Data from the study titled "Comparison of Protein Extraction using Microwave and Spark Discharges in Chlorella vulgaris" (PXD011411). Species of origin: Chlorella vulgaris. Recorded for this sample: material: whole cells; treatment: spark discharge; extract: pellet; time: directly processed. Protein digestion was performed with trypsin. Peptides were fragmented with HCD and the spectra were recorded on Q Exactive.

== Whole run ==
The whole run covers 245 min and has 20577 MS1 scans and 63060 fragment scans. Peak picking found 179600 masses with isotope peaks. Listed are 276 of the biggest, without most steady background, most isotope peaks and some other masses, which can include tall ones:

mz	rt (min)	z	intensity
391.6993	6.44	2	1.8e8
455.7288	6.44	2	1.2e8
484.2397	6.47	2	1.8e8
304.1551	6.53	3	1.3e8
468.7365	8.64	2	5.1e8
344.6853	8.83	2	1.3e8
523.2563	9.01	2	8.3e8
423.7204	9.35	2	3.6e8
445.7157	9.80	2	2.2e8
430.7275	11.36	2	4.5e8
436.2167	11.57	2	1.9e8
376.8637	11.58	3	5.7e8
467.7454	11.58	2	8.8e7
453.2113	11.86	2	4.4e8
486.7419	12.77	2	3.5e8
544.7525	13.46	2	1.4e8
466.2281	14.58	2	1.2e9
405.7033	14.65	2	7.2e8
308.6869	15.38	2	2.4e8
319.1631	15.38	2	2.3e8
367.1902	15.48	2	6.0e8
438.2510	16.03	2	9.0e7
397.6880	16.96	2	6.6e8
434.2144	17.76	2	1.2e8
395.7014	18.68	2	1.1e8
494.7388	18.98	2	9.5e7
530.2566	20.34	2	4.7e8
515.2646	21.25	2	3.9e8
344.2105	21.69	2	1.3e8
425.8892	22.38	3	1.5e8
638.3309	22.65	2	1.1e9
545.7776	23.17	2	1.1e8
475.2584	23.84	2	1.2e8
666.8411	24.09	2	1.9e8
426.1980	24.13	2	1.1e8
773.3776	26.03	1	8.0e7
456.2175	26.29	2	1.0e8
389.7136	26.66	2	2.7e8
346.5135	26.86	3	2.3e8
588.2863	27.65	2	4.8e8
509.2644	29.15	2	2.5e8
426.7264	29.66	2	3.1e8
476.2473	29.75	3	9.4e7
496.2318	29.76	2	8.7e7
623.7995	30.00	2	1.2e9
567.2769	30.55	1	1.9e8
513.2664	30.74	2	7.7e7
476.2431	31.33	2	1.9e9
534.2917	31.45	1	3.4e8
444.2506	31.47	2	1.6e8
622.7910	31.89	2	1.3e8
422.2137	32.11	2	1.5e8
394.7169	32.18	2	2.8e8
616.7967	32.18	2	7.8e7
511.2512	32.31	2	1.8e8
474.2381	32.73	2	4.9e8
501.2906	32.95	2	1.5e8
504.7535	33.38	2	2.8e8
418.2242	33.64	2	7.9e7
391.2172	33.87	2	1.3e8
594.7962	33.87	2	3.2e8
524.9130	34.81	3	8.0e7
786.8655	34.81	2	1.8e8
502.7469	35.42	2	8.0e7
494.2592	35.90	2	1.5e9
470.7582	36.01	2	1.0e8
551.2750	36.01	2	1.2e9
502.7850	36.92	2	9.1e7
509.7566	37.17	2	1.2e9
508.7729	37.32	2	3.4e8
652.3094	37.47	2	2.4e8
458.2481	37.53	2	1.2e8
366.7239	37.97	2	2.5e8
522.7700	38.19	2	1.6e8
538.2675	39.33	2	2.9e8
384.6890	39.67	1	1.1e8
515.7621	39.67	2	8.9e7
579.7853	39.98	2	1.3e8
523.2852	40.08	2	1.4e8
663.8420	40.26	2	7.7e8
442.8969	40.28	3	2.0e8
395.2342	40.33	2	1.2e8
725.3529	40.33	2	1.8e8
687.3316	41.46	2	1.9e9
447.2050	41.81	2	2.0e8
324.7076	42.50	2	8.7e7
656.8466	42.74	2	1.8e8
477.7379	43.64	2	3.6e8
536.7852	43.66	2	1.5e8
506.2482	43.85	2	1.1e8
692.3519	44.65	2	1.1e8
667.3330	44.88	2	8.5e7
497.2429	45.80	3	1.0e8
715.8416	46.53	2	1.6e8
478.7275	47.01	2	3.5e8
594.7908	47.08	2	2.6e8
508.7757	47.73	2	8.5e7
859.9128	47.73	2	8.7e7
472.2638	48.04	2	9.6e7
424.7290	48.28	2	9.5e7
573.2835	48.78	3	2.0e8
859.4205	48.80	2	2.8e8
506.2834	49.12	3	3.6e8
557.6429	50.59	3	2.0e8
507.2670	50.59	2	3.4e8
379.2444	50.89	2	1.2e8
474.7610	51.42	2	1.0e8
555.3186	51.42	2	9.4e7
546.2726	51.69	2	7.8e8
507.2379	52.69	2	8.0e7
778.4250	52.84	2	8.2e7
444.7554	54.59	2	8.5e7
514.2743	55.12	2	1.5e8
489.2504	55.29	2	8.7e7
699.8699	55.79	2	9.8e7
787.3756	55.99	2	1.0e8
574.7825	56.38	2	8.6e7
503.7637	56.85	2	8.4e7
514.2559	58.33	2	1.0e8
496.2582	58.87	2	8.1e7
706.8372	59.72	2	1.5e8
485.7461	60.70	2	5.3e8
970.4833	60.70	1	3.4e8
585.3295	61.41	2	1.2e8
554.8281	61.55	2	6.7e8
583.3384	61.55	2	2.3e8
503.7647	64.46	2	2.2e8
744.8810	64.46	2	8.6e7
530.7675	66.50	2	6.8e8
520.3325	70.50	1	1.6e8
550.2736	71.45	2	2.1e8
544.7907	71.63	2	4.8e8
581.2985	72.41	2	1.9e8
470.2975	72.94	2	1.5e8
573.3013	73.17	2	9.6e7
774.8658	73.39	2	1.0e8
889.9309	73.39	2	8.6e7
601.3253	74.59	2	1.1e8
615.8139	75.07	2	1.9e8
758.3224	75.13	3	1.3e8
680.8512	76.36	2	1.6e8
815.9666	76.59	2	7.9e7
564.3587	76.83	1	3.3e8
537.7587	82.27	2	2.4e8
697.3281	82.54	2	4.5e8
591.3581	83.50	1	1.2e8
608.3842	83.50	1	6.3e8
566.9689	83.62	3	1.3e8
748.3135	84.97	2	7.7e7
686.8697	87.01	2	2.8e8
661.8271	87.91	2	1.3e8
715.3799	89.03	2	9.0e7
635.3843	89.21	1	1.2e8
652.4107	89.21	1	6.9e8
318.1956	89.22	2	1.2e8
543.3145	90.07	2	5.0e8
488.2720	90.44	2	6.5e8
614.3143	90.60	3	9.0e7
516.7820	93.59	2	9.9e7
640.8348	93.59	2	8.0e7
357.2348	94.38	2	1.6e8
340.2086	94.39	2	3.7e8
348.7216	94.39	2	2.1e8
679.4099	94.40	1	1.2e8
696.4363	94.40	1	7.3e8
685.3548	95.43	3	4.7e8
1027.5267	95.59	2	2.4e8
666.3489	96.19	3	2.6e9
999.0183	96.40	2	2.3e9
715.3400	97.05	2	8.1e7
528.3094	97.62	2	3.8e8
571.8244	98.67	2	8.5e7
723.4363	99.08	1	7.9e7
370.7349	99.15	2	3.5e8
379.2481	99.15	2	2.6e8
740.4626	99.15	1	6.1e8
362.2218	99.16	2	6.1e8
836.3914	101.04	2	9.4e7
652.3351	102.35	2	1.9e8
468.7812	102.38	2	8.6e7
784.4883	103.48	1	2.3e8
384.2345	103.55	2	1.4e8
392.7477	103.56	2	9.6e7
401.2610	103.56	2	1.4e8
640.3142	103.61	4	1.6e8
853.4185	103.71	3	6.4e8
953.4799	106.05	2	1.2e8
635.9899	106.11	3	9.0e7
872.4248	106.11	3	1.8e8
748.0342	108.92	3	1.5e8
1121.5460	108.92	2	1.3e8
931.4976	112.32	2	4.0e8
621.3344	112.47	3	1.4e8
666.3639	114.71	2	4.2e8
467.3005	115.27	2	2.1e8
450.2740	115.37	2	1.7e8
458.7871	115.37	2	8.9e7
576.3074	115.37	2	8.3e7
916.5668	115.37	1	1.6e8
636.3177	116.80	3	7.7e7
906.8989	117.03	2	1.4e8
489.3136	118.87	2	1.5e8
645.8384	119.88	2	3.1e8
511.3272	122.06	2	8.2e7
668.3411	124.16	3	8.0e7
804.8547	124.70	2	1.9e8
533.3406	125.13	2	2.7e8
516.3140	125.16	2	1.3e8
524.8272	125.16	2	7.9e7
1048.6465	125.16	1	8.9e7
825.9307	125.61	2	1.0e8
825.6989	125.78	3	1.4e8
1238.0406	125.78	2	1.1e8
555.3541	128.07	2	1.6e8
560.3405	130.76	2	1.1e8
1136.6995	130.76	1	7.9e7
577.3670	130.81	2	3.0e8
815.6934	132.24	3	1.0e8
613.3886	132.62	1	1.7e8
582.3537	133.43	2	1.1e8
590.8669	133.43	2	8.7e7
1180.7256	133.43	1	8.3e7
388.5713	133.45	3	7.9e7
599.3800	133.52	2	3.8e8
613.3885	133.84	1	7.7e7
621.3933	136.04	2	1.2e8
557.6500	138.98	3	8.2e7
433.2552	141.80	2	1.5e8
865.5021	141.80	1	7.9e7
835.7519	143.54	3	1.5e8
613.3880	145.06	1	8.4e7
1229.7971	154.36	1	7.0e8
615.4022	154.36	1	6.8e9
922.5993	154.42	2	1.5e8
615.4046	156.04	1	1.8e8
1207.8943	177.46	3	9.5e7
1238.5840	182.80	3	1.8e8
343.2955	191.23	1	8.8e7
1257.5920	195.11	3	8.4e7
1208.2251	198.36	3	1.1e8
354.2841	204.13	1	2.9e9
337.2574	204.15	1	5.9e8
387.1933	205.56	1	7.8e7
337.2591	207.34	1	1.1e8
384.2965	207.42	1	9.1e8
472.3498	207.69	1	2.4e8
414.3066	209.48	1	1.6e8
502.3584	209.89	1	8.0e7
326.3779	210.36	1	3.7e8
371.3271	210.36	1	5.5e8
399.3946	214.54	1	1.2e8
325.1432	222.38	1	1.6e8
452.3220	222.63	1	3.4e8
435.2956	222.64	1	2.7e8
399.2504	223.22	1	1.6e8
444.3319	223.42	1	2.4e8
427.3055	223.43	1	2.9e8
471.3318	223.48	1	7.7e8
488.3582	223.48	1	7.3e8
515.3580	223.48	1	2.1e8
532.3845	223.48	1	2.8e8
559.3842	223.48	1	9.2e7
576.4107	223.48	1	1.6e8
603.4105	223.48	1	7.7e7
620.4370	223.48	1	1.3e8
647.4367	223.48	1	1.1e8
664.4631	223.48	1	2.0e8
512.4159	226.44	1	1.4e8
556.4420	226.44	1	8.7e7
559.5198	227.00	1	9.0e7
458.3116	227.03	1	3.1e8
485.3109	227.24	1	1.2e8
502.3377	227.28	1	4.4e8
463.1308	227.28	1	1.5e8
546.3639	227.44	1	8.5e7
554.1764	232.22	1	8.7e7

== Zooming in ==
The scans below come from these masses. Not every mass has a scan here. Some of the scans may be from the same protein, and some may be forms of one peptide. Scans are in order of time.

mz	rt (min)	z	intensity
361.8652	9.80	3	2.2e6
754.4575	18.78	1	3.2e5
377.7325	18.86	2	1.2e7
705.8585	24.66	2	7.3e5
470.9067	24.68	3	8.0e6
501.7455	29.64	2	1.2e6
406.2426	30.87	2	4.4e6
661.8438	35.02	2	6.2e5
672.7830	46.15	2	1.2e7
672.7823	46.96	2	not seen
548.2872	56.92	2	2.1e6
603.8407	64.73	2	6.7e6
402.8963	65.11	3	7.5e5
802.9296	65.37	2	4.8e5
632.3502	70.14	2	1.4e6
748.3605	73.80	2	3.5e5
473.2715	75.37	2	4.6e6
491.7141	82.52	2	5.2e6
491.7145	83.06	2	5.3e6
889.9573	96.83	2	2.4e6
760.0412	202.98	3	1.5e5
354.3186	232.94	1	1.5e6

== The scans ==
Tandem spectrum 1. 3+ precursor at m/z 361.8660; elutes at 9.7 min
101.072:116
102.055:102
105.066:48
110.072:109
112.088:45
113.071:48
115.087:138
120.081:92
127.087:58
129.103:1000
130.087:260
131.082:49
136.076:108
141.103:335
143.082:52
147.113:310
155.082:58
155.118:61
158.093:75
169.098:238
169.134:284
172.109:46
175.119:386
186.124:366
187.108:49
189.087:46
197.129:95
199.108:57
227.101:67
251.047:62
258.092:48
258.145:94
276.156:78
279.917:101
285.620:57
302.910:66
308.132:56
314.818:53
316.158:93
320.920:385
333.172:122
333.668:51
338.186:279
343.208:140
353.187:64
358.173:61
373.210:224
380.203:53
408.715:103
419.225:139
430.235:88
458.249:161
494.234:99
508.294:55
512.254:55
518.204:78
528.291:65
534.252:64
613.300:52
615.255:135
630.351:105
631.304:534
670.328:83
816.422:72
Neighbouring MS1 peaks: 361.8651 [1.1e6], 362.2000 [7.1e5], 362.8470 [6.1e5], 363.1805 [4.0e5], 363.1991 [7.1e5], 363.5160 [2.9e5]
Shortlist: {"APVGKPDGGGTK": "high"}
From: Uncharacterized protein (D9Q98_007966, A0A9D4YTN9)
Fragment assignments: 129.103: y1-H2O+, 631.304: y7+, 141.103: a2+, 147.113: y1+, 338.186: y11+++, 130.087: y1-NH3+, 169.098: b2+, 458.249: y10++, 419.225: y5+, 408.715: y9++, 316.158: y7++, 816.422: y9+, 534.252: y6+, 380.203: y8++, 613.300: y7-H2O+

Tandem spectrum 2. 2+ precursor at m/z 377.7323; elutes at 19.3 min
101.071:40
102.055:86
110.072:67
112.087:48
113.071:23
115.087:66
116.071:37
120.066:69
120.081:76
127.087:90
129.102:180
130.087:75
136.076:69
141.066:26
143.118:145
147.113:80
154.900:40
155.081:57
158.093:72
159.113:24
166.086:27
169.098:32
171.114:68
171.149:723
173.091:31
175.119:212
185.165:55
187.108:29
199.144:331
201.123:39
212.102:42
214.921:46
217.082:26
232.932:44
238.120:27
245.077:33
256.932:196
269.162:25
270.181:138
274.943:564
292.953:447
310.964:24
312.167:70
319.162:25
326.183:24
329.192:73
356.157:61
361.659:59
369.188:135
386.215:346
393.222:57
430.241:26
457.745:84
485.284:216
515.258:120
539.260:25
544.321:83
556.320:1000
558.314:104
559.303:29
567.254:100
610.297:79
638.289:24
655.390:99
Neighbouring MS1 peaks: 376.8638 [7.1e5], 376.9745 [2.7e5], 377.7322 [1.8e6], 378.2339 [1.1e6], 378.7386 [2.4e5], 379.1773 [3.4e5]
Shortlist: {"VVAVGPGR": "high"}
From: 20 kDa chaperonin, chloroplastic (D9Q98_007486, A0A9D4TLB1)
Fragment assignments: 556.320: y6+, 171.149: a2+, 386.215: y4+, 199.144: b2+, 485.284: y5+, 175.119: y1+, 143.118: internal VA-CO, 270.181: b3+, 369.188: y4-NH3+, 655.390: y7+, 127.087: internal GP-CO, 329.192: y3+, 158.093: y1-NH3+, 312.167: y3-NH3+, 171.114: internal VA, 155.081: internal GP, 112.087: Imm-R-NH3, 212.102: internal GPG

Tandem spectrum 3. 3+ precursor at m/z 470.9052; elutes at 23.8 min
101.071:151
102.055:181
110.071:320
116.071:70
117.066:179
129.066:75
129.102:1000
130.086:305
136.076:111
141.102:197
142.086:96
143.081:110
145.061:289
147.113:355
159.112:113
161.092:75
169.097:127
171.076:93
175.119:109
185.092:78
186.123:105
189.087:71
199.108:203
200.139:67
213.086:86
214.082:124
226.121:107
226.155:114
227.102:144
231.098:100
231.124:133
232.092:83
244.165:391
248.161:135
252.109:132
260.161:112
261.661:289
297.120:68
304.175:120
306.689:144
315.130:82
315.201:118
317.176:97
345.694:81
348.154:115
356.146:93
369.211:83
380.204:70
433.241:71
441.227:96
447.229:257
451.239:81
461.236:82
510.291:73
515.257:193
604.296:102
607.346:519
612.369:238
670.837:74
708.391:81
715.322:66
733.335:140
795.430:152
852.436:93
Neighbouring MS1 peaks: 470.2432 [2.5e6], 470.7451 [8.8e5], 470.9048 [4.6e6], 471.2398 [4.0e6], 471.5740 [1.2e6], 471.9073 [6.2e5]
Shortlist: {"APEEEDKPTVAPK": "fairly high"}
From: 20 kDa chaperonin, chloroplastic (D9Q98_007486, A0A9D4TLB1)
Fragment assignments: 129.102: y1-H2O+, 244.165: y2+, 147.113: y1+, 130.086: y1-NH3+, 447.229: y12+++, 612.369: y6+, 141.102: a2+, 102.055: Imm-E, 306.689: y6++, 169.097: b2+, 315.201: y3+, 226.155: y2-H2O+

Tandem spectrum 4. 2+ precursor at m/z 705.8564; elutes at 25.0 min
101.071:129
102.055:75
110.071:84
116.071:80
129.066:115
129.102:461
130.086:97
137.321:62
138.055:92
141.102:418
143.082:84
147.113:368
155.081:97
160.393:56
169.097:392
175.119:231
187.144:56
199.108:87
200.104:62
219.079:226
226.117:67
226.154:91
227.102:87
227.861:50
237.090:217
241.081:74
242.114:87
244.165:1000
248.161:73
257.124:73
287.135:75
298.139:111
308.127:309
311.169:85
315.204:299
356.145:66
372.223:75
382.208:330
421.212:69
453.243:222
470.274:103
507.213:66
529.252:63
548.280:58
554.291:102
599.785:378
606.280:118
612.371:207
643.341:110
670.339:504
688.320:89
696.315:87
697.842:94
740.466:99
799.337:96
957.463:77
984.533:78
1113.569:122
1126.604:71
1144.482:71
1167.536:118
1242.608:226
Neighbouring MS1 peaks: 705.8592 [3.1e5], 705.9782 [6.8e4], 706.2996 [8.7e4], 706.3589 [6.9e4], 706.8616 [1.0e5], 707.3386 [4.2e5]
Same neutral mass as scan 3, at another charge. Recurring here: scan 3's b2+, y1+, y2+, y3+ and y6+.
Shortlist: {"APEEEDKPTVAPK": "high"}
From: 20 kDa chaperonin, chloroplastic (D9Q98_007486, A0A9D4TLB1)
Fragment assignments: 244.165: y2+, 670.339: y12++, 129.102: y1-H2O+, 141.102: a2+, 169.097: b2+, 147.113: y1+, 315.204: y3+, 1242.608: y11+, 612.371: y6+, 1113.569: y10+, 1167.536: b11+, 298.139: b3+, 740.466: y7+, 130.086: y1-NH3+, 799.337: b7+, 226.154: y2-H2O+, 227.102: internal PE, 199.108: internal PT, 984.533: y9+, 102.055: Imm-E, 356.145: internal PEE, 548.280: y10-H2O++

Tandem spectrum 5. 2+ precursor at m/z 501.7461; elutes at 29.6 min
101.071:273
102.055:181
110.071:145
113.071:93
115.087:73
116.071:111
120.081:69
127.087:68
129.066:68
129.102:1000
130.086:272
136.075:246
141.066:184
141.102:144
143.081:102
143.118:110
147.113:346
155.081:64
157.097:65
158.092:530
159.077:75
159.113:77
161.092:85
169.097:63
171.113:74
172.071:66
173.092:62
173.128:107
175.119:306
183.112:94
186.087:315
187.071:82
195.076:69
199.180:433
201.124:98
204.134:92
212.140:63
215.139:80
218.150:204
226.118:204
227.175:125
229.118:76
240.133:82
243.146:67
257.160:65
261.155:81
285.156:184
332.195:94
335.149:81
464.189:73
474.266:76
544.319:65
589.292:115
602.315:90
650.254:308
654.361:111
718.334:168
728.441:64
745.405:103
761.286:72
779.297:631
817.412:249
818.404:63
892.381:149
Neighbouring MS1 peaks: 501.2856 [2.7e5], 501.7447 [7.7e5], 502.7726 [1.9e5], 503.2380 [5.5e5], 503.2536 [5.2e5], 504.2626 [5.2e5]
Shortlist: {"EAEQAAAAGGK": "medium", "AAAAAQQDEK": "very low"}
Different peptides fit this precursor.
From: Uncharacterized protein (D9Q98_003657, A0A9D4TTI3), if the peptide is right
Fragment assignments for the first candidate: 129.102: y1-H2O+, 147.113: y1+, 101.071: Imm-Q, 130.086: y1-NH3+, 102.055: a1+, 332.195: y4+, 204.134: y2+, 261.155: y3+, 474.266: y6+, 243.146: y3-H2O+, 173.092: a2+

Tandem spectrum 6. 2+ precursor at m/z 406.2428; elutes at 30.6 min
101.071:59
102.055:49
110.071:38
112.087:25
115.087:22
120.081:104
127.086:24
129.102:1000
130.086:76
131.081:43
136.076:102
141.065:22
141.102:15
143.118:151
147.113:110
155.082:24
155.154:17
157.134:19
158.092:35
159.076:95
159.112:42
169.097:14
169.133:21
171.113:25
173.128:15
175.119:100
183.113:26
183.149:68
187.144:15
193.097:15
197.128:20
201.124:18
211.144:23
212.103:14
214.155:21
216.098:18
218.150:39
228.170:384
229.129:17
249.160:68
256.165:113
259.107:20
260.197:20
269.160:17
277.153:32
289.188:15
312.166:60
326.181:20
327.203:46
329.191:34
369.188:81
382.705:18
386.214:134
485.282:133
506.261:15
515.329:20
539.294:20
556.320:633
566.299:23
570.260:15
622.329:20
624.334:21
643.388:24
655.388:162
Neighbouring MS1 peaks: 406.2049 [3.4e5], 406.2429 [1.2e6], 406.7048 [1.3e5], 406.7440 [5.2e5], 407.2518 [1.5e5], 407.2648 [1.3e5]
Against scan 2, this peptide measures about 57.02 Da heavier. Recurring here: scan 2's y1+, y3+, y4+, y5+, y6+ and y7+. Shifted by that mass: scan 2's b2+ to 256.165, b3+ to 327.203.
Shortlist: {"[Carbamidomethyl]-VVAVGPGR": "fairly high"}
From: 20 kDa chaperonin, chloroplastic (D9Q98_007486, A0A9D4TLB1)
Fragment assignments: 129.102: a1+, 556.320: y6+, 228.170: a2+, 655.388: y7+, 143.118: internal VA-CO, 386.214: y4+, 485.282: y5+, 256.165: b2+, 175.119: y1+, 369.188: y4-NH3+, 312.166: y3-NH3+, 327.203: b3+, 158.092: y1-NH3+, 329.191: y3+, 171.113: internal VA, 112.087: Imm-R-NH3, 155.082: internal GP, 127.086: internal GP-CO, 539.294: y6-NH3+, 212.103: internal GPG

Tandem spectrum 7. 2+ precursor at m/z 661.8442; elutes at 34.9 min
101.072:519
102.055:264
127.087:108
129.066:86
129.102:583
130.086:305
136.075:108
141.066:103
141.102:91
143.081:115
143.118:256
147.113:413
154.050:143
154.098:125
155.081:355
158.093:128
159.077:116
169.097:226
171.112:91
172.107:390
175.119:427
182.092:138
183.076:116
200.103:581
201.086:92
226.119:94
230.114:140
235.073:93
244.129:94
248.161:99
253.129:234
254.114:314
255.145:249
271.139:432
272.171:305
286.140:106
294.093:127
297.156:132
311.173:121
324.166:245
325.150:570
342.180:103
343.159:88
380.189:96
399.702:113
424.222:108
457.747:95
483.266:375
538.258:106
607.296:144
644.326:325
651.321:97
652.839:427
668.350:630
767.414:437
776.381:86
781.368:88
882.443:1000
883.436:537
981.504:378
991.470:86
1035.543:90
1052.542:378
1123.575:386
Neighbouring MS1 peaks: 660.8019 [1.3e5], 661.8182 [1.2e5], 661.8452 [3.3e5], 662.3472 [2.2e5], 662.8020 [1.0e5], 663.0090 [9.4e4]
Shortlist: {"QAAAVDVGQPNPR": "high"}
From: RRM domain-containing protein (D9Q98_005312, A0A9D4TNZ5)
Fragment assignments: 882.443: y8+, 668.350: y6+, 200.103: b2+, 325.150: b4-NH3+, 101.072: a1+, 767.414: y7+, 271.139: b3+, 175.119: y1+, 652.839: p-H2O++, 172.107: a2+, 1123.575: y11+, 1052.542: y10+, 981.504: y9+, 483.266: y4+, 254.114: b3-NH3+, 272.171: y2+, 143.118: internal AV-CO, 255.145: y2-NH3+, 324.166: b4-H2O+, 253.129: b3-H2O+, 182.092: b2-H2O+, 158.093: y1-NH3+, 183.076: b2-NH3+, 143.081: internal AA, 424.222: b5-NH3+, 538.258: b6-H2O+, 286.140: internal AVD, 342.180: b4+, 651.321: y6-NH3+, 226.119: internal QP, 171.112: internal AV

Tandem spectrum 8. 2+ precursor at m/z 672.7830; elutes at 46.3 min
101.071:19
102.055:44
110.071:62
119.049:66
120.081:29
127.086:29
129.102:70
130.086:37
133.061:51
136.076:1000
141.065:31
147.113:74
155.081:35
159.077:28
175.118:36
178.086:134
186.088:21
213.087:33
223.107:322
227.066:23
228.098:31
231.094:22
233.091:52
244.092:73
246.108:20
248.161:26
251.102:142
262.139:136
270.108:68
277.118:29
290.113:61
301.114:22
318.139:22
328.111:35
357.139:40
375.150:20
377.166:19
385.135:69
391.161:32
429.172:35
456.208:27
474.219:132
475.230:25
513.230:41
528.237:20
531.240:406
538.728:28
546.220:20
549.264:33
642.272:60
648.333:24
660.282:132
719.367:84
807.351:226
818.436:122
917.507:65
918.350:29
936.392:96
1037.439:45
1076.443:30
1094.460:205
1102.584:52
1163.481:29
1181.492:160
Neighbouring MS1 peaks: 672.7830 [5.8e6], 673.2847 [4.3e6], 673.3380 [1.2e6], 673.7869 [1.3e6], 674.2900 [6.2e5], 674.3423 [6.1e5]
Shortlist: {"YSGTEFEGPDDK": "high"}
From: 20 kDa chaperonin, chloroplastic (D9Q98_007486, A0A9D4TLB1)
Fragment assignments: 136.076: Imm-Y, 531.240: y5+, 223.107: a2+, 807.351: y7+, 1094.460: y10+, 1181.492: y11+, 251.102: b2+, 262.139: y2+, 474.219: y4+, 660.282: y6+, 936.392: y8+, 147.113: y1+, 129.102: y1-H2O+, 385.135: internal GPDD, 270.108: internal GPD, 290.113: b3-H2O+, 642.272: y6-H2O+, 233.091: b2-H2O+, 1037.439: y9+, 102.055: Imm-E, 513.230: y5-H2O+, 130.086: y1-NH3+, 328.111: internal PDD, 155.081: internal GP, 213.087: internal PD, 391.161: b4-H2O+, 141.065: internal GT-H2O, 228.098: internal SGT-H2O, 1076.443: y10-H2O+, 127.086: internal GP-CO, 277.118: internal EF, 120.081: Imm-F, 1163.481: y11-H2O+, 538.728: y10-H2O++, 159.077: internal GT, 456.208: y4-H2O+, 246.108: internal SGT, 375.150: internal SGTE, 377.166: y3+

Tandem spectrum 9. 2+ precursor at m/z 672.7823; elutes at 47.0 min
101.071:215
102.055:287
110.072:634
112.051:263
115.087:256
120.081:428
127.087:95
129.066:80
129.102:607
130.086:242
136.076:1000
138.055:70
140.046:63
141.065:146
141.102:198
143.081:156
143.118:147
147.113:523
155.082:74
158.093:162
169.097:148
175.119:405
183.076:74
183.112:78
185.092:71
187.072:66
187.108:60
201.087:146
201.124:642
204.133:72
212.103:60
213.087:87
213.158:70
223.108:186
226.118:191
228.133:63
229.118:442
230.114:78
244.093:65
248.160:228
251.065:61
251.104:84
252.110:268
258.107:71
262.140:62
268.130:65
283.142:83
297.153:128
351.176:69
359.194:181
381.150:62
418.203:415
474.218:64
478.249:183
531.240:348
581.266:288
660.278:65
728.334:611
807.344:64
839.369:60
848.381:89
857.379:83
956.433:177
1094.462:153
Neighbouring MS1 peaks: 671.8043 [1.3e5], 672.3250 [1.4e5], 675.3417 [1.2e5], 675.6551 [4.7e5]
The same precursor as scan 8. Shared peaks include that scan's b2+, y1+, y2+, y4+, y5+, y6+, y7+ and y10+.
Shortlist: {"YSGTEFEGPDDK": "high"}
From: 20 kDa chaperonin, chloroplastic (D9Q98_007486, A0A9D4TLB1)
Fragment assignments: 136.076: Imm-Y, 129.102: y1-H2O+, 147.113: y1+, 120.081: Imm-F, 531.240: y5+, 102.055: Imm-E, 130.086: y1-NH3+, 223.108: a2+, 1094.462: y10+, 251.104: b2+, 660.278: y6+, 474.218: y4+, 807.344: y7+, 262.140: y2+

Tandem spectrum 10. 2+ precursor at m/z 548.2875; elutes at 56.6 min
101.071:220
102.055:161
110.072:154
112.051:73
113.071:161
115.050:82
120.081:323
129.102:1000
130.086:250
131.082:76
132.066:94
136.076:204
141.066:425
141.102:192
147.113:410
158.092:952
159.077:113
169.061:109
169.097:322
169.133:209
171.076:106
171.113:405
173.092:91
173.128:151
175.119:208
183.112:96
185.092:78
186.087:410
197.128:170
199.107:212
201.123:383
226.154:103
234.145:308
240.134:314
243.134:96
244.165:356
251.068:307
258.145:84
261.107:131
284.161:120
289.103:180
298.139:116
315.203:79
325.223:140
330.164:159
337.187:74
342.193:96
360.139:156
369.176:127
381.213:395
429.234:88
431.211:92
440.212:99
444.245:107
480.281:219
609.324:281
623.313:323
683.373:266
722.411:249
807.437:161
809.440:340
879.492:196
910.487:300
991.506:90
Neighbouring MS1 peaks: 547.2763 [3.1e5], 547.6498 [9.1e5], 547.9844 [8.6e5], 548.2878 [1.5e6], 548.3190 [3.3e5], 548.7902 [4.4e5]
Shortlist: {"NATSIEVFSK": "high"}
From: Uncharacterized protein (D9Q98_007966, A0A9D4YTN9)
Fragment assignments: 129.102: y1-H2O+, 158.092: a2+, 147.113: y1+, 186.087: b2+, 381.213: y3+, 809.440: y7+, 120.081: Imm-F, 234.145: y2+, 910.487: y8+, 609.324: y5+, 130.086: y1-NH3+, 722.411: y6+, 480.281: y4+, 102.055: Imm-E, 330.164: internal SIE, 169.061: b2-NH3+, 431.211: internal TSIE, 429.234: internal SIEV

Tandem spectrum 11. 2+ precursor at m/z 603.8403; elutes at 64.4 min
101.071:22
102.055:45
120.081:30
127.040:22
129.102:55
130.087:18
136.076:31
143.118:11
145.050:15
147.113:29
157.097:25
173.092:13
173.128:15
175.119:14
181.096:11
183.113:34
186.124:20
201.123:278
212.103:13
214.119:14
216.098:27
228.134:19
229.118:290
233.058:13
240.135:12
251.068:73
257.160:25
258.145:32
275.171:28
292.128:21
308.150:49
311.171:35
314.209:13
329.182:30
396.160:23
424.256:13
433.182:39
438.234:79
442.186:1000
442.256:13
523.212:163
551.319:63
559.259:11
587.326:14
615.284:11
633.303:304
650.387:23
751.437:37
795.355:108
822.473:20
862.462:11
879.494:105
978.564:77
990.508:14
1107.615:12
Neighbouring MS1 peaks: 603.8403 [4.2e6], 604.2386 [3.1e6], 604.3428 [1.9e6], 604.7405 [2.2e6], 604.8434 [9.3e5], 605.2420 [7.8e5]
Shortlist: {"VEVGATVLYQK": "high"}
From: 20 kDa chaperonin, chloroplastic (D9Q98_007486, A0A9D4TLB1)
Fragment assignments: 229.118: b2+, 201.123: a2+, 879.494: y8+, 438.234: y3+, 978.564: y9+, 551.319: y4+, 129.102: y1-H2O+, 102.055: Imm-E, 751.437: y6+, 258.145: y2-NH3+, 136.076: Imm-Y, 329.182: internal VGAT, 147.113: y1+, 275.171: y2+, 257.160: y2-H2O+, 650.387: y5+, 101.071: Imm-Q, 822.473: y7+, 228.134: internal VGA, 130.087: y1-NH3+, 314.209: internal TVL, 862.462: y8-NH3+

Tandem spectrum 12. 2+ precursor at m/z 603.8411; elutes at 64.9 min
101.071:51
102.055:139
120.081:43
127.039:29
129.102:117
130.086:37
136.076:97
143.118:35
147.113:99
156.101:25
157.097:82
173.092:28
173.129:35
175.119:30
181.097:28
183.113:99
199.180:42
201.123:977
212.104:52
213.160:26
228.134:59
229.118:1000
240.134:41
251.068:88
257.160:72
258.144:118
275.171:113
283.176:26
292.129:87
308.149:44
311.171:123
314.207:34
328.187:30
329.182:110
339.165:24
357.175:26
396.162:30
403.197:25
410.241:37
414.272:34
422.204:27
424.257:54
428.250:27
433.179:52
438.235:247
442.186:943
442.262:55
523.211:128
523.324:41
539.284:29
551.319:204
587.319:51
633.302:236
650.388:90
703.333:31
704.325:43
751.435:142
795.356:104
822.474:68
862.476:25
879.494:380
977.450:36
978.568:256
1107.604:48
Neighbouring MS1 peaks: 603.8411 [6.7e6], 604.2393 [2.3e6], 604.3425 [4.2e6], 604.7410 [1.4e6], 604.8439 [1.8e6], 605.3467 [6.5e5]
The same precursor as scan 11. Recurring here: that scan's y2+, y3+, y4+, y5+, y6+, y7+, y8+ and y9+.
Shortlist: {"VEVGATVLYQK": "high"}
From: 20 kDa chaperonin, chloroplastic (D9Q98_007486, A0A9D4TLB1)
Fragment assignments: 229.118: b2+, 201.123: a2+, 879.494: y8+, 978.568: y9+, 438.235: y3+, 551.319: y4+, 751.435: y6+, 102.055: Imm-E, 258.144: y2-NH3+, 129.102: y1-H2O+, 275.171: y2+, 329.182: internal VGAT, 147.113: y1+, 136.076: Imm-Y, 650.388: y5+, 292.129: internal YQ, 157.097: internal VG, 257.160: y2-H2O+, 822.474: y7+, 228.134: internal VGA, 101.071: Imm-Q, 1107.604: y10+, 130.086: y1-NH3+, 314.207: internal TVL, 328.187: b3+, 539.284: b6-H2O+, 173.092: internal AT, 357.175: internal EVGA, 213.160: internal VL

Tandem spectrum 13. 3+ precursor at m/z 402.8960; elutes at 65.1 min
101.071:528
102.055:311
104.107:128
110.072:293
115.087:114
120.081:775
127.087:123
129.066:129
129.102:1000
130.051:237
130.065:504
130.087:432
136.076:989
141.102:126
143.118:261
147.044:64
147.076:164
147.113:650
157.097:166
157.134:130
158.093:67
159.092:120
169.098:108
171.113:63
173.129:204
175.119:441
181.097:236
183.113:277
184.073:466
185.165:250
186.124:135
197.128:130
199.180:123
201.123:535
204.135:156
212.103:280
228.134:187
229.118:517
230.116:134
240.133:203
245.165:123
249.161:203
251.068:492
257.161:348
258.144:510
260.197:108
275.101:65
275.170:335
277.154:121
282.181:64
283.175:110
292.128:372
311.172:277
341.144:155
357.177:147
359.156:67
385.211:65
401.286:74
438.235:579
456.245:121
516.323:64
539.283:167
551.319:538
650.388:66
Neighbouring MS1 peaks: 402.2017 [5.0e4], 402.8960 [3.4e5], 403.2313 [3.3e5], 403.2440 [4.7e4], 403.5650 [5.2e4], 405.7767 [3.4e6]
Same neutral mass as scan 11, at another charge. The peaks in common include that scan's b2+, y1+, y2+, y3+, y4+ and y5+.
Shortlist: {"VEVGATVLYQK": "high"}
From: 20 kDa chaperonin, chloroplastic (D9Q98_007486, A0A9D4TLB1)
Fragment assignments: 129.102: y1-H2O+, 136.076: Imm-Y, 147.113: y1+, 438.235: y3+, 551.319: y4+, 201.123: a2+, 101.071: Imm-Q, 229.118: b2+, 258.144: y2-NH3+, 130.087: y1-NH3+, 257.161: y2-H2O+, 275.170: y2+, 102.055: Imm-E, 228.134: internal VGA, 539.283: b6-H2O+, 357.177: internal EVGA, 456.245: b5+, 650.388: y5+, 385.211: b4+

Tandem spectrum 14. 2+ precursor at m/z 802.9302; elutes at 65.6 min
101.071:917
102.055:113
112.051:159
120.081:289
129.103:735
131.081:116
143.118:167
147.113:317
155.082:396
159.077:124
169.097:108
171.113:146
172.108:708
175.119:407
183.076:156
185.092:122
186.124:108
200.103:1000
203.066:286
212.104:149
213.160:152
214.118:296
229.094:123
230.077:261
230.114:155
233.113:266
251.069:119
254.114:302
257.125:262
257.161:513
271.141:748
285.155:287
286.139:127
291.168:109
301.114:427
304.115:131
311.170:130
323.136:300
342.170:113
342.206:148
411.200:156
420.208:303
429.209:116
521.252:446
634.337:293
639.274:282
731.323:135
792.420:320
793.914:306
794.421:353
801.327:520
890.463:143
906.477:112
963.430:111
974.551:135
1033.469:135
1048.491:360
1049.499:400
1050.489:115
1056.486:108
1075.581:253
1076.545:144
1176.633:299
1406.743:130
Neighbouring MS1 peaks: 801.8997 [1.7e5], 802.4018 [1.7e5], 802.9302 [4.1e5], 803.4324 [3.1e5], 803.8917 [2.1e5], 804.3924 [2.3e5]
Shortlist: {"QAASATTGGLLLTEGSK": "high"}
From: 20 kDa chaperonin, chloroplastic (D9Q98_007486, A0A9D4TLB1)
Fragment assignments: 200.103: b2+, 101.071: a1+, 271.141: b3+, 129.103: y1-H2O+, 172.108: a2+, 521.252: y5+, 794.421: p-NH3++, 147.113: y1+, 793.914: p-H2O++, 420.208: y4+, 254.114: b3-NH3+, 1176.633: y12+, 634.337: y6+, 1075.581: y11+, 143.118: internal GL-CO, 411.200: b5-H2O+, 183.076: b2-NH3+, 230.114: internal AAS, 212.104: internal AAS-H2O, 171.113: internal GL, 974.551: y10+, 159.077: internal AS, 131.081: internal AS-CO, 429.209: b5+, 102.055: Imm-E, 291.168: y3+

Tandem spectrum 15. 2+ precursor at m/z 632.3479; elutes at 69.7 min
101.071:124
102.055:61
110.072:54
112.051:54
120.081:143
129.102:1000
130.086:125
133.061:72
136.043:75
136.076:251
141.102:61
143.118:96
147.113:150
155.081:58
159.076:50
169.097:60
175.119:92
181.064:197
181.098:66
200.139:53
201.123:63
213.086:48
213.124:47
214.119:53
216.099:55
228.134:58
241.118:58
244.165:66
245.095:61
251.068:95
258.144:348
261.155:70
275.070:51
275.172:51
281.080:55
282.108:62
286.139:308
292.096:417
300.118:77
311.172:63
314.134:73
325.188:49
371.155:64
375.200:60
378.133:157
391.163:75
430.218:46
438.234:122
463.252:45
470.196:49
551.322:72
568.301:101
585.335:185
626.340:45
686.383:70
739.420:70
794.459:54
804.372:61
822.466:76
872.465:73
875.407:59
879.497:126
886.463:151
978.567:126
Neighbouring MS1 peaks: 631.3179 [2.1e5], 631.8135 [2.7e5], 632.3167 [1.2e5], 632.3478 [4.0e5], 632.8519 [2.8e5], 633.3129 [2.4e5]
Relative to scan 12, this peptide measures about 57.01 Da heavier. Recurring here: that scan's y1+, y2+, y3+, y4+, y7+, y8+ and y9+. Shifted by that mass: scan 12's b2+ to 286.139.
Shortlist: {"[Carbamidomethyl]-VEVGATVLYQK": "low", "VE[Carbamidomethyl]VGATVLYQK": "very low"}
Positional isomers that this scan does not fully resolve.
From: 20 kDa chaperonin, chloroplastic (D9Q98_007486, A0A9D4TLB1), if the peptide is right
Fragment assignments for the first candidate: 129.102: a1+, 258.144: a2+, 286.139: b2+, 136.076: Imm-Y, 147.113: y1+, 879.497: y8+, 978.567: y9+, 130.086: y1-NH3+, 101.071: Imm-Q, 438.234: y3+, 822.466: y7+, 551.322: y4+, 102.055: Imm-E, 228.134: internal VGA, 275.172: y2+

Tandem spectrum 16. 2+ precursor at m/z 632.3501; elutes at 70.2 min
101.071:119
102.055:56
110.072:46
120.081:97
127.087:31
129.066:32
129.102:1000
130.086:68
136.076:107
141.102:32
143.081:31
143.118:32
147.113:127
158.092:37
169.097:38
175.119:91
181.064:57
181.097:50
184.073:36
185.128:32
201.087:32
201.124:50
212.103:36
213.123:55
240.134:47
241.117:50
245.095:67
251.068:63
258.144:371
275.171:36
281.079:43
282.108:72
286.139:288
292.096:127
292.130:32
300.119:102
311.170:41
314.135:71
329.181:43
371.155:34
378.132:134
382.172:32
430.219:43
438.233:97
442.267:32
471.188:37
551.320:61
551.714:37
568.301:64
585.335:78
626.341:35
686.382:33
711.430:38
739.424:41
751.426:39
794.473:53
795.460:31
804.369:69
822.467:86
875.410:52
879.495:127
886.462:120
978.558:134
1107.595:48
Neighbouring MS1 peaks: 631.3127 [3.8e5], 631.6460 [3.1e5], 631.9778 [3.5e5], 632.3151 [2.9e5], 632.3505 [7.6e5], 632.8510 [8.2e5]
Relative to scan 12, the neutral mass is about 57.02 Da heavier. Shared peaks include that scan's y2+, y3+, y4+, y6+, y7+, y8+, y9+ and y10+. Moved by the same mass: scan 12's b2+ to 286.139.
Shortlist: {"[Carbamidomethyl]-VEVGATVLYQK": "fairly high"}
From: 20 kDa chaperonin, chloroplastic (D9Q98_007486, A0A9D4TLB1)
Fragment assignments: 129.102: a1+, 258.144: a2+, 286.139: b2+, 978.558: y9+, 879.495: y8+, 147.113: y1+, 101.071: Imm-Q, 136.076: Imm-Y, 438.233: y3+, 822.467: y7+, 130.086: y1-NH3+, 551.320: y4+, 102.055: Imm-E, 201.124: internal TV, 1107.595: y10+, 329.181: internal VGAT, 751.426: y6+, 275.171: y2+, 292.130: internal YQ, 129.066: internal GA

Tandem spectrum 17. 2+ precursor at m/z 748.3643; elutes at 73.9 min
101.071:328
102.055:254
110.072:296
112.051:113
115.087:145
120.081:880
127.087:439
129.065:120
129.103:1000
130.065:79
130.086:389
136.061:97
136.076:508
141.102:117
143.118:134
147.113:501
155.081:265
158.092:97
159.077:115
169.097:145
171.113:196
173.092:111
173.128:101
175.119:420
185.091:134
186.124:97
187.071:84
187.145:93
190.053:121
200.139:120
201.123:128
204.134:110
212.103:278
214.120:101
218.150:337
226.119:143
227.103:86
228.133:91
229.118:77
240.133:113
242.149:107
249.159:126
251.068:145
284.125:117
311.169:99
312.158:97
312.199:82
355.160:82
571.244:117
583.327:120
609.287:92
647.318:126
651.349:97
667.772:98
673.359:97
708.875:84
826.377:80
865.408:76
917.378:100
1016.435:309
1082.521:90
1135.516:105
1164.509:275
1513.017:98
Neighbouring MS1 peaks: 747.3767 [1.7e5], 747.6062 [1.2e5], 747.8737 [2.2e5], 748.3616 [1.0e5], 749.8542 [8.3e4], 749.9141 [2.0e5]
Shortlist: no confident match

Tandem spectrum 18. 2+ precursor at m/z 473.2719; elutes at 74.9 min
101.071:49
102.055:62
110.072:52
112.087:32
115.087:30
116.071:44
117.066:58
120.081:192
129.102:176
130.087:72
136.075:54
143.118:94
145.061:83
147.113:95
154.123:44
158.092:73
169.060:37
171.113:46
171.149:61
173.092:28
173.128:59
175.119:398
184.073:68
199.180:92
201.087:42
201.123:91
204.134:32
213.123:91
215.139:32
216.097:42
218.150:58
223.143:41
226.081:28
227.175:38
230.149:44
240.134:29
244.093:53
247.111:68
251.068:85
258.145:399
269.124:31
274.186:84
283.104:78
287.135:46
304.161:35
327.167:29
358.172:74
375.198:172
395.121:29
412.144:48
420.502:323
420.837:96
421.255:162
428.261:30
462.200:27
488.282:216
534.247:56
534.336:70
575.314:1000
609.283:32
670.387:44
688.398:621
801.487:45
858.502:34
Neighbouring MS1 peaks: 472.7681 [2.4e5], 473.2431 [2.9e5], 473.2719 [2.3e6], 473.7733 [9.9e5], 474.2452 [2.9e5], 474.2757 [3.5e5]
Shortlist: {"SGLLSLAER": "high"}
From: Uncharacterized protein (D9Q98_007966, A0A9D4YTN9)
Fragment assignments: 575.314: y5+, 688.398: y6+, 258.145: b3+, 175.119: y1+, 488.282: y4+, 375.198: y3+, 143.118: internal GL-CO, 199.180: internal LL-CO, 201.123: internal LS, 145.061: b2+, 358.172: y3-NH3+, 158.092: y1-NH3+, 102.055: Imm-E, 173.128: internal LS-CO, 117.066: a2+, 171.113: internal GL, 287.135: y2-NH3+, 801.487: y7+, 230.149: a3+, 670.387: y6-H2O+, 201.087: internal AE, 227.175: internal LL, 304.161: y2+, 858.502: y8+, 112.087: Imm-R-NH3, 240.134: b3-H2O+, 173.092: internal AE-CO

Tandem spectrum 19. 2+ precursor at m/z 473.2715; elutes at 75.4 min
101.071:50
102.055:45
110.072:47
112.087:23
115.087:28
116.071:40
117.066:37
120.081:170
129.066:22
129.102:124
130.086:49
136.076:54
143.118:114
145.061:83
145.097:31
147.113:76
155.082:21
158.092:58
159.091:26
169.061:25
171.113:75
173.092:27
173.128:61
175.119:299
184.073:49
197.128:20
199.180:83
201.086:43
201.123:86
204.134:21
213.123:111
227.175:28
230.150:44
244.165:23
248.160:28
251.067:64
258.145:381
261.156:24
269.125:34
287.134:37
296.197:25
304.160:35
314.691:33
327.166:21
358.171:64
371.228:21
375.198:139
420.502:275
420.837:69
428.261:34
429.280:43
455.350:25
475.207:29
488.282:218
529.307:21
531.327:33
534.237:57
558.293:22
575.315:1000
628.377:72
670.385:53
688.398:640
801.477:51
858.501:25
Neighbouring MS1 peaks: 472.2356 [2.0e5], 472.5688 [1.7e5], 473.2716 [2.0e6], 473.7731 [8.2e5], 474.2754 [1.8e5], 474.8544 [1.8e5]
Same precursor as scan 18. Recurring here: that scan's y1+, y2+, y3+, y4+, y5+, y6+, y7+ and y8+.
Shortlist: {"SGLLSLAER": "high"}
From: Uncharacterized protein (D9Q98_007966, A0A9D4YTN9)
Fragment assignments: 575.315: y5+, 688.398: y6+, 258.145: b3+, 175.119: y1+, 488.282: y4+, 375.198: y3+, 143.118: internal GL-CO, 201.123: internal LS, 199.180: internal LL-CO, 145.061: b2+, 171.113: internal GL, 358.171: y3-NH3+, 173.128: internal LS-CO, 158.092: y1-NH3+, 670.385: y6-H2O+, 801.477: y7+, 102.055: Imm-E, 230.150: a3+, 201.086: internal AE, 117.066: a2+, 287.134: y2-NH3+, 304.160: y2+, 227.175: internal LL, 173.092: internal AE-CO, 858.501: y8+, 112.087: Imm-R-NH3, 558.293: y5-NH3+, 371.228: b4+

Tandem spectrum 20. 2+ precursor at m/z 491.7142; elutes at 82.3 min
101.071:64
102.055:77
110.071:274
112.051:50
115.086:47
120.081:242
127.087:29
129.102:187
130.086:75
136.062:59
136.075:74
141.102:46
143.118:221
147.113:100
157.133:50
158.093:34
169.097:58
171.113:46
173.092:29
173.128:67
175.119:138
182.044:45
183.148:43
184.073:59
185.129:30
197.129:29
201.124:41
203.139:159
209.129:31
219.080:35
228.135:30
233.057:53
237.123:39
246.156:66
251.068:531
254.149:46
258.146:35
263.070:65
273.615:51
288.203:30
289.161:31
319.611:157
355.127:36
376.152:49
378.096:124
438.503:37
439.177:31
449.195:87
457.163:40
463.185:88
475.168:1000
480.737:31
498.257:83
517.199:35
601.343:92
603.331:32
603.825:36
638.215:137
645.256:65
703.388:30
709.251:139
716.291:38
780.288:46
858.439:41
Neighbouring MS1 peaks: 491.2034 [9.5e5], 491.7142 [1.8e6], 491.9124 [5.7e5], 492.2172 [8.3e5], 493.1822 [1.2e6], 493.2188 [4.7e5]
Shortlist: {"DM[Oxidation]DIM[Oxidation]AALA": "medium"}
From: 20 kDa chaperonin, chloroplastic (D9Q98_007486, A0A9D4TLB1), if the peptide is right
Fragment assignments: 203.139: y2+, 709.251: b6+, 638.215: b5+, 378.096: b3+, 263.070: b2+, 645.256: b6-CH4SO+, 780.288: b7+, 716.291: b7-CH4SO+, 185.129: y2-H2O+

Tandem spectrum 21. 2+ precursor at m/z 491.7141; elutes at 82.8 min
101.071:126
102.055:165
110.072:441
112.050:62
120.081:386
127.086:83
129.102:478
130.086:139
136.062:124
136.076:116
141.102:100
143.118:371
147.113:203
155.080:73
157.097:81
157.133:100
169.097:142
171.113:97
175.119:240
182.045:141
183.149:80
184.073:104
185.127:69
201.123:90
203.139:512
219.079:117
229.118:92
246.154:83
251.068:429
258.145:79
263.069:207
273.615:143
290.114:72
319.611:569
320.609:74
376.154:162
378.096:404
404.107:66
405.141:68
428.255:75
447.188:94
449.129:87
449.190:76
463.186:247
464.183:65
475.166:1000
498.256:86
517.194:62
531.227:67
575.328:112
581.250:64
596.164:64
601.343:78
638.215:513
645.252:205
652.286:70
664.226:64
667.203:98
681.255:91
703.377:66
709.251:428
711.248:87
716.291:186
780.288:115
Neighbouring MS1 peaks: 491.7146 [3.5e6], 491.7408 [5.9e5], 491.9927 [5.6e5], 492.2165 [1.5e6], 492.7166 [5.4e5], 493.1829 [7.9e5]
Shortlist: {"DM[Oxidation]DIM[Oxidation]AALA": "medium"}
From: 20 kDa chaperonin, chloroplastic (D9Q98_007486, A0A9D4TLB1), if the peptide is right
Fragment assignments: 638.215: b5+, 203.139: y2+, 709.251: b6+, 378.096: b3+, 263.069: b2+, 645.252: b6-CH4SO+, 716.291: b7-CH4SO+, 780.288: b7+, 681.255: a6+, 185.127: y2-H2O+

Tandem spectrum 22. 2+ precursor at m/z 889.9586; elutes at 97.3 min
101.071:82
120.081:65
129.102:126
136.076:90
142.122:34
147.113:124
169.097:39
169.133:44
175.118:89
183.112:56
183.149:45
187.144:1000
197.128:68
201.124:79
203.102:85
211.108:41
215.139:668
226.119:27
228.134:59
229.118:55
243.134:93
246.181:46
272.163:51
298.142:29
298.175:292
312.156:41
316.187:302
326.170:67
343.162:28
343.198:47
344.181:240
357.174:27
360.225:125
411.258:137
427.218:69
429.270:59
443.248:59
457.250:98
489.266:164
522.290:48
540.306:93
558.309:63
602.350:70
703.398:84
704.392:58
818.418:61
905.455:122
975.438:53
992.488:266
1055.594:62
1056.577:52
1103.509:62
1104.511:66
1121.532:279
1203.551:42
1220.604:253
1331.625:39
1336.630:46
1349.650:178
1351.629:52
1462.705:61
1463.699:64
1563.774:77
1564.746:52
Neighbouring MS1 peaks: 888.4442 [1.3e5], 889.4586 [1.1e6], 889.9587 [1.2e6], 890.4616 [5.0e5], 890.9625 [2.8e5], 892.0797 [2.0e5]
Shortlist: no confident match
Seems to contain ions of: TITLEVESSDTIENVK (2+), giving 147.113: y1+, 215.139: b2+, 246.181: y2+, 316.187: b3+, 360.225: y3+, 429.270: b4+, 489.266: y4+, 602.350: y5+, 703.398: y6+, 905.455: y8+, 992.488: y9+, 1121.532: y10+, 1220.604: y11+, 1349.650: y12+, 1563.774: y14+

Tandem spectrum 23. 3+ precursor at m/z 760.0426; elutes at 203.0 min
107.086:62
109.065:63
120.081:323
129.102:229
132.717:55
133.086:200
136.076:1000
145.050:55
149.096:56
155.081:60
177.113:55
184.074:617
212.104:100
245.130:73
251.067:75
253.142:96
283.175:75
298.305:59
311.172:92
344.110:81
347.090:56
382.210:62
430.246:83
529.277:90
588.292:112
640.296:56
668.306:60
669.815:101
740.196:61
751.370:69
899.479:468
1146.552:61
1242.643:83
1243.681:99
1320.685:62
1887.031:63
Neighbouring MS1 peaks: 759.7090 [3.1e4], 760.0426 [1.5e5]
Shortlist: no reliable match

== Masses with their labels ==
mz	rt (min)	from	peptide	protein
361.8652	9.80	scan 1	APVGKPDGGGTK	Uncharacterized protein (A0A9D4YTN9)
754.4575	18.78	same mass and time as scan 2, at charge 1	VVAVGPGR	20 kDa chaperonin, chloroplastic (A0A9D4TLB1)
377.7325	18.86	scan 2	VVAVGPGR	20 kDa chaperonin, chloroplastic (A0A9D4TLB1)
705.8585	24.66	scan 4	APEEEDKPTVAPK	20 kDa chaperonin, chloroplastic (A0A9D4TLB1)
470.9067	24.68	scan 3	APEEEDKPTVAPK	20 kDa chaperonin, chloroplastic (A0A9D4TLB1)
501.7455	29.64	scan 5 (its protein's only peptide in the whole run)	EAEQAAAAGGK (uncertain)	Uncharacterized protein (A0A9D4TTI3), if the peptide is right (rests on one peptide)
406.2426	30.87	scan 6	[Carbamidomethyl]-VVAVGPGR	20 kDa chaperonin, chloroplastic (A0A9D4TLB1)
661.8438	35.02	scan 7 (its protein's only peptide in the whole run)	QAAAVDVGQPNPR	RRM domain-containing protein (A0A9D4TNZ5) (rests on one peptide)
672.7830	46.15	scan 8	YSGTEFEGPDDK	20 kDa chaperonin, chloroplastic (A0A9D4TLB1)
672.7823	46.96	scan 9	YSGTEFEGPDDK	20 kDa chaperonin, chloroplastic (A0A9D4TLB1)
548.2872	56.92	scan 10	NATSIEVFSK	Uncharacterized protein (A0A9D4YTN9)
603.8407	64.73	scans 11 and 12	VEVGATVLYQK	20 kDa chaperonin, chloroplastic (A0A9D4TLB1)
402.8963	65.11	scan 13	VEVGATVLYQK	20 kDa chaperonin, chloroplastic (A0A9D4TLB1)
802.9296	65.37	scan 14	QAASATTGGLLLTEGSK	20 kDa chaperonin, chloroplastic (A0A9D4TLB1)
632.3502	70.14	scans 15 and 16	[Carbamidomethyl]-VEVGATVLYQK	20 kDa chaperonin, chloroplastic (A0A9D4TLB1)
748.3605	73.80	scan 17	unknown	-
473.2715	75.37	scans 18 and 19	SGLLSLAER	Uncharacterized protein (A0A9D4YTN9)
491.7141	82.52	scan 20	DM[Oxidation]DIM[Oxidation]AALA (uncertain)	20 kDa chaperonin, chloroplastic (A0A9D4TLB1), if the peptide is right
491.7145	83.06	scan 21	DM[Oxidation]DIM[Oxidation]AALA (uncertain)	20 kDa chaperonin, chloroplastic (A0A9D4TLB1), if the peptide is right
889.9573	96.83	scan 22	unknown	-
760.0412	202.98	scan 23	unknown	-
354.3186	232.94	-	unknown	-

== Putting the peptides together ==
- Scans 1, 10, 18 and 19: 3 peptides of Uncharacterized protein (D9Q98_007966, A0A9D4YTN9). These scans cover residues 63-74, 88-97 and 131-139 of its 230 residues.
- Scans 2, 3, 4, 6, 8, 9, 11, 12, 13, 14 and 16: 5 peptides of 20 kDa chaperonin, chloroplastic (D9Q98_007486, A0A9D4TLB1). These scans cover residues 143-159 and 167-210 of its 225 residues. Scans 15, 20 and 21 may belong here too.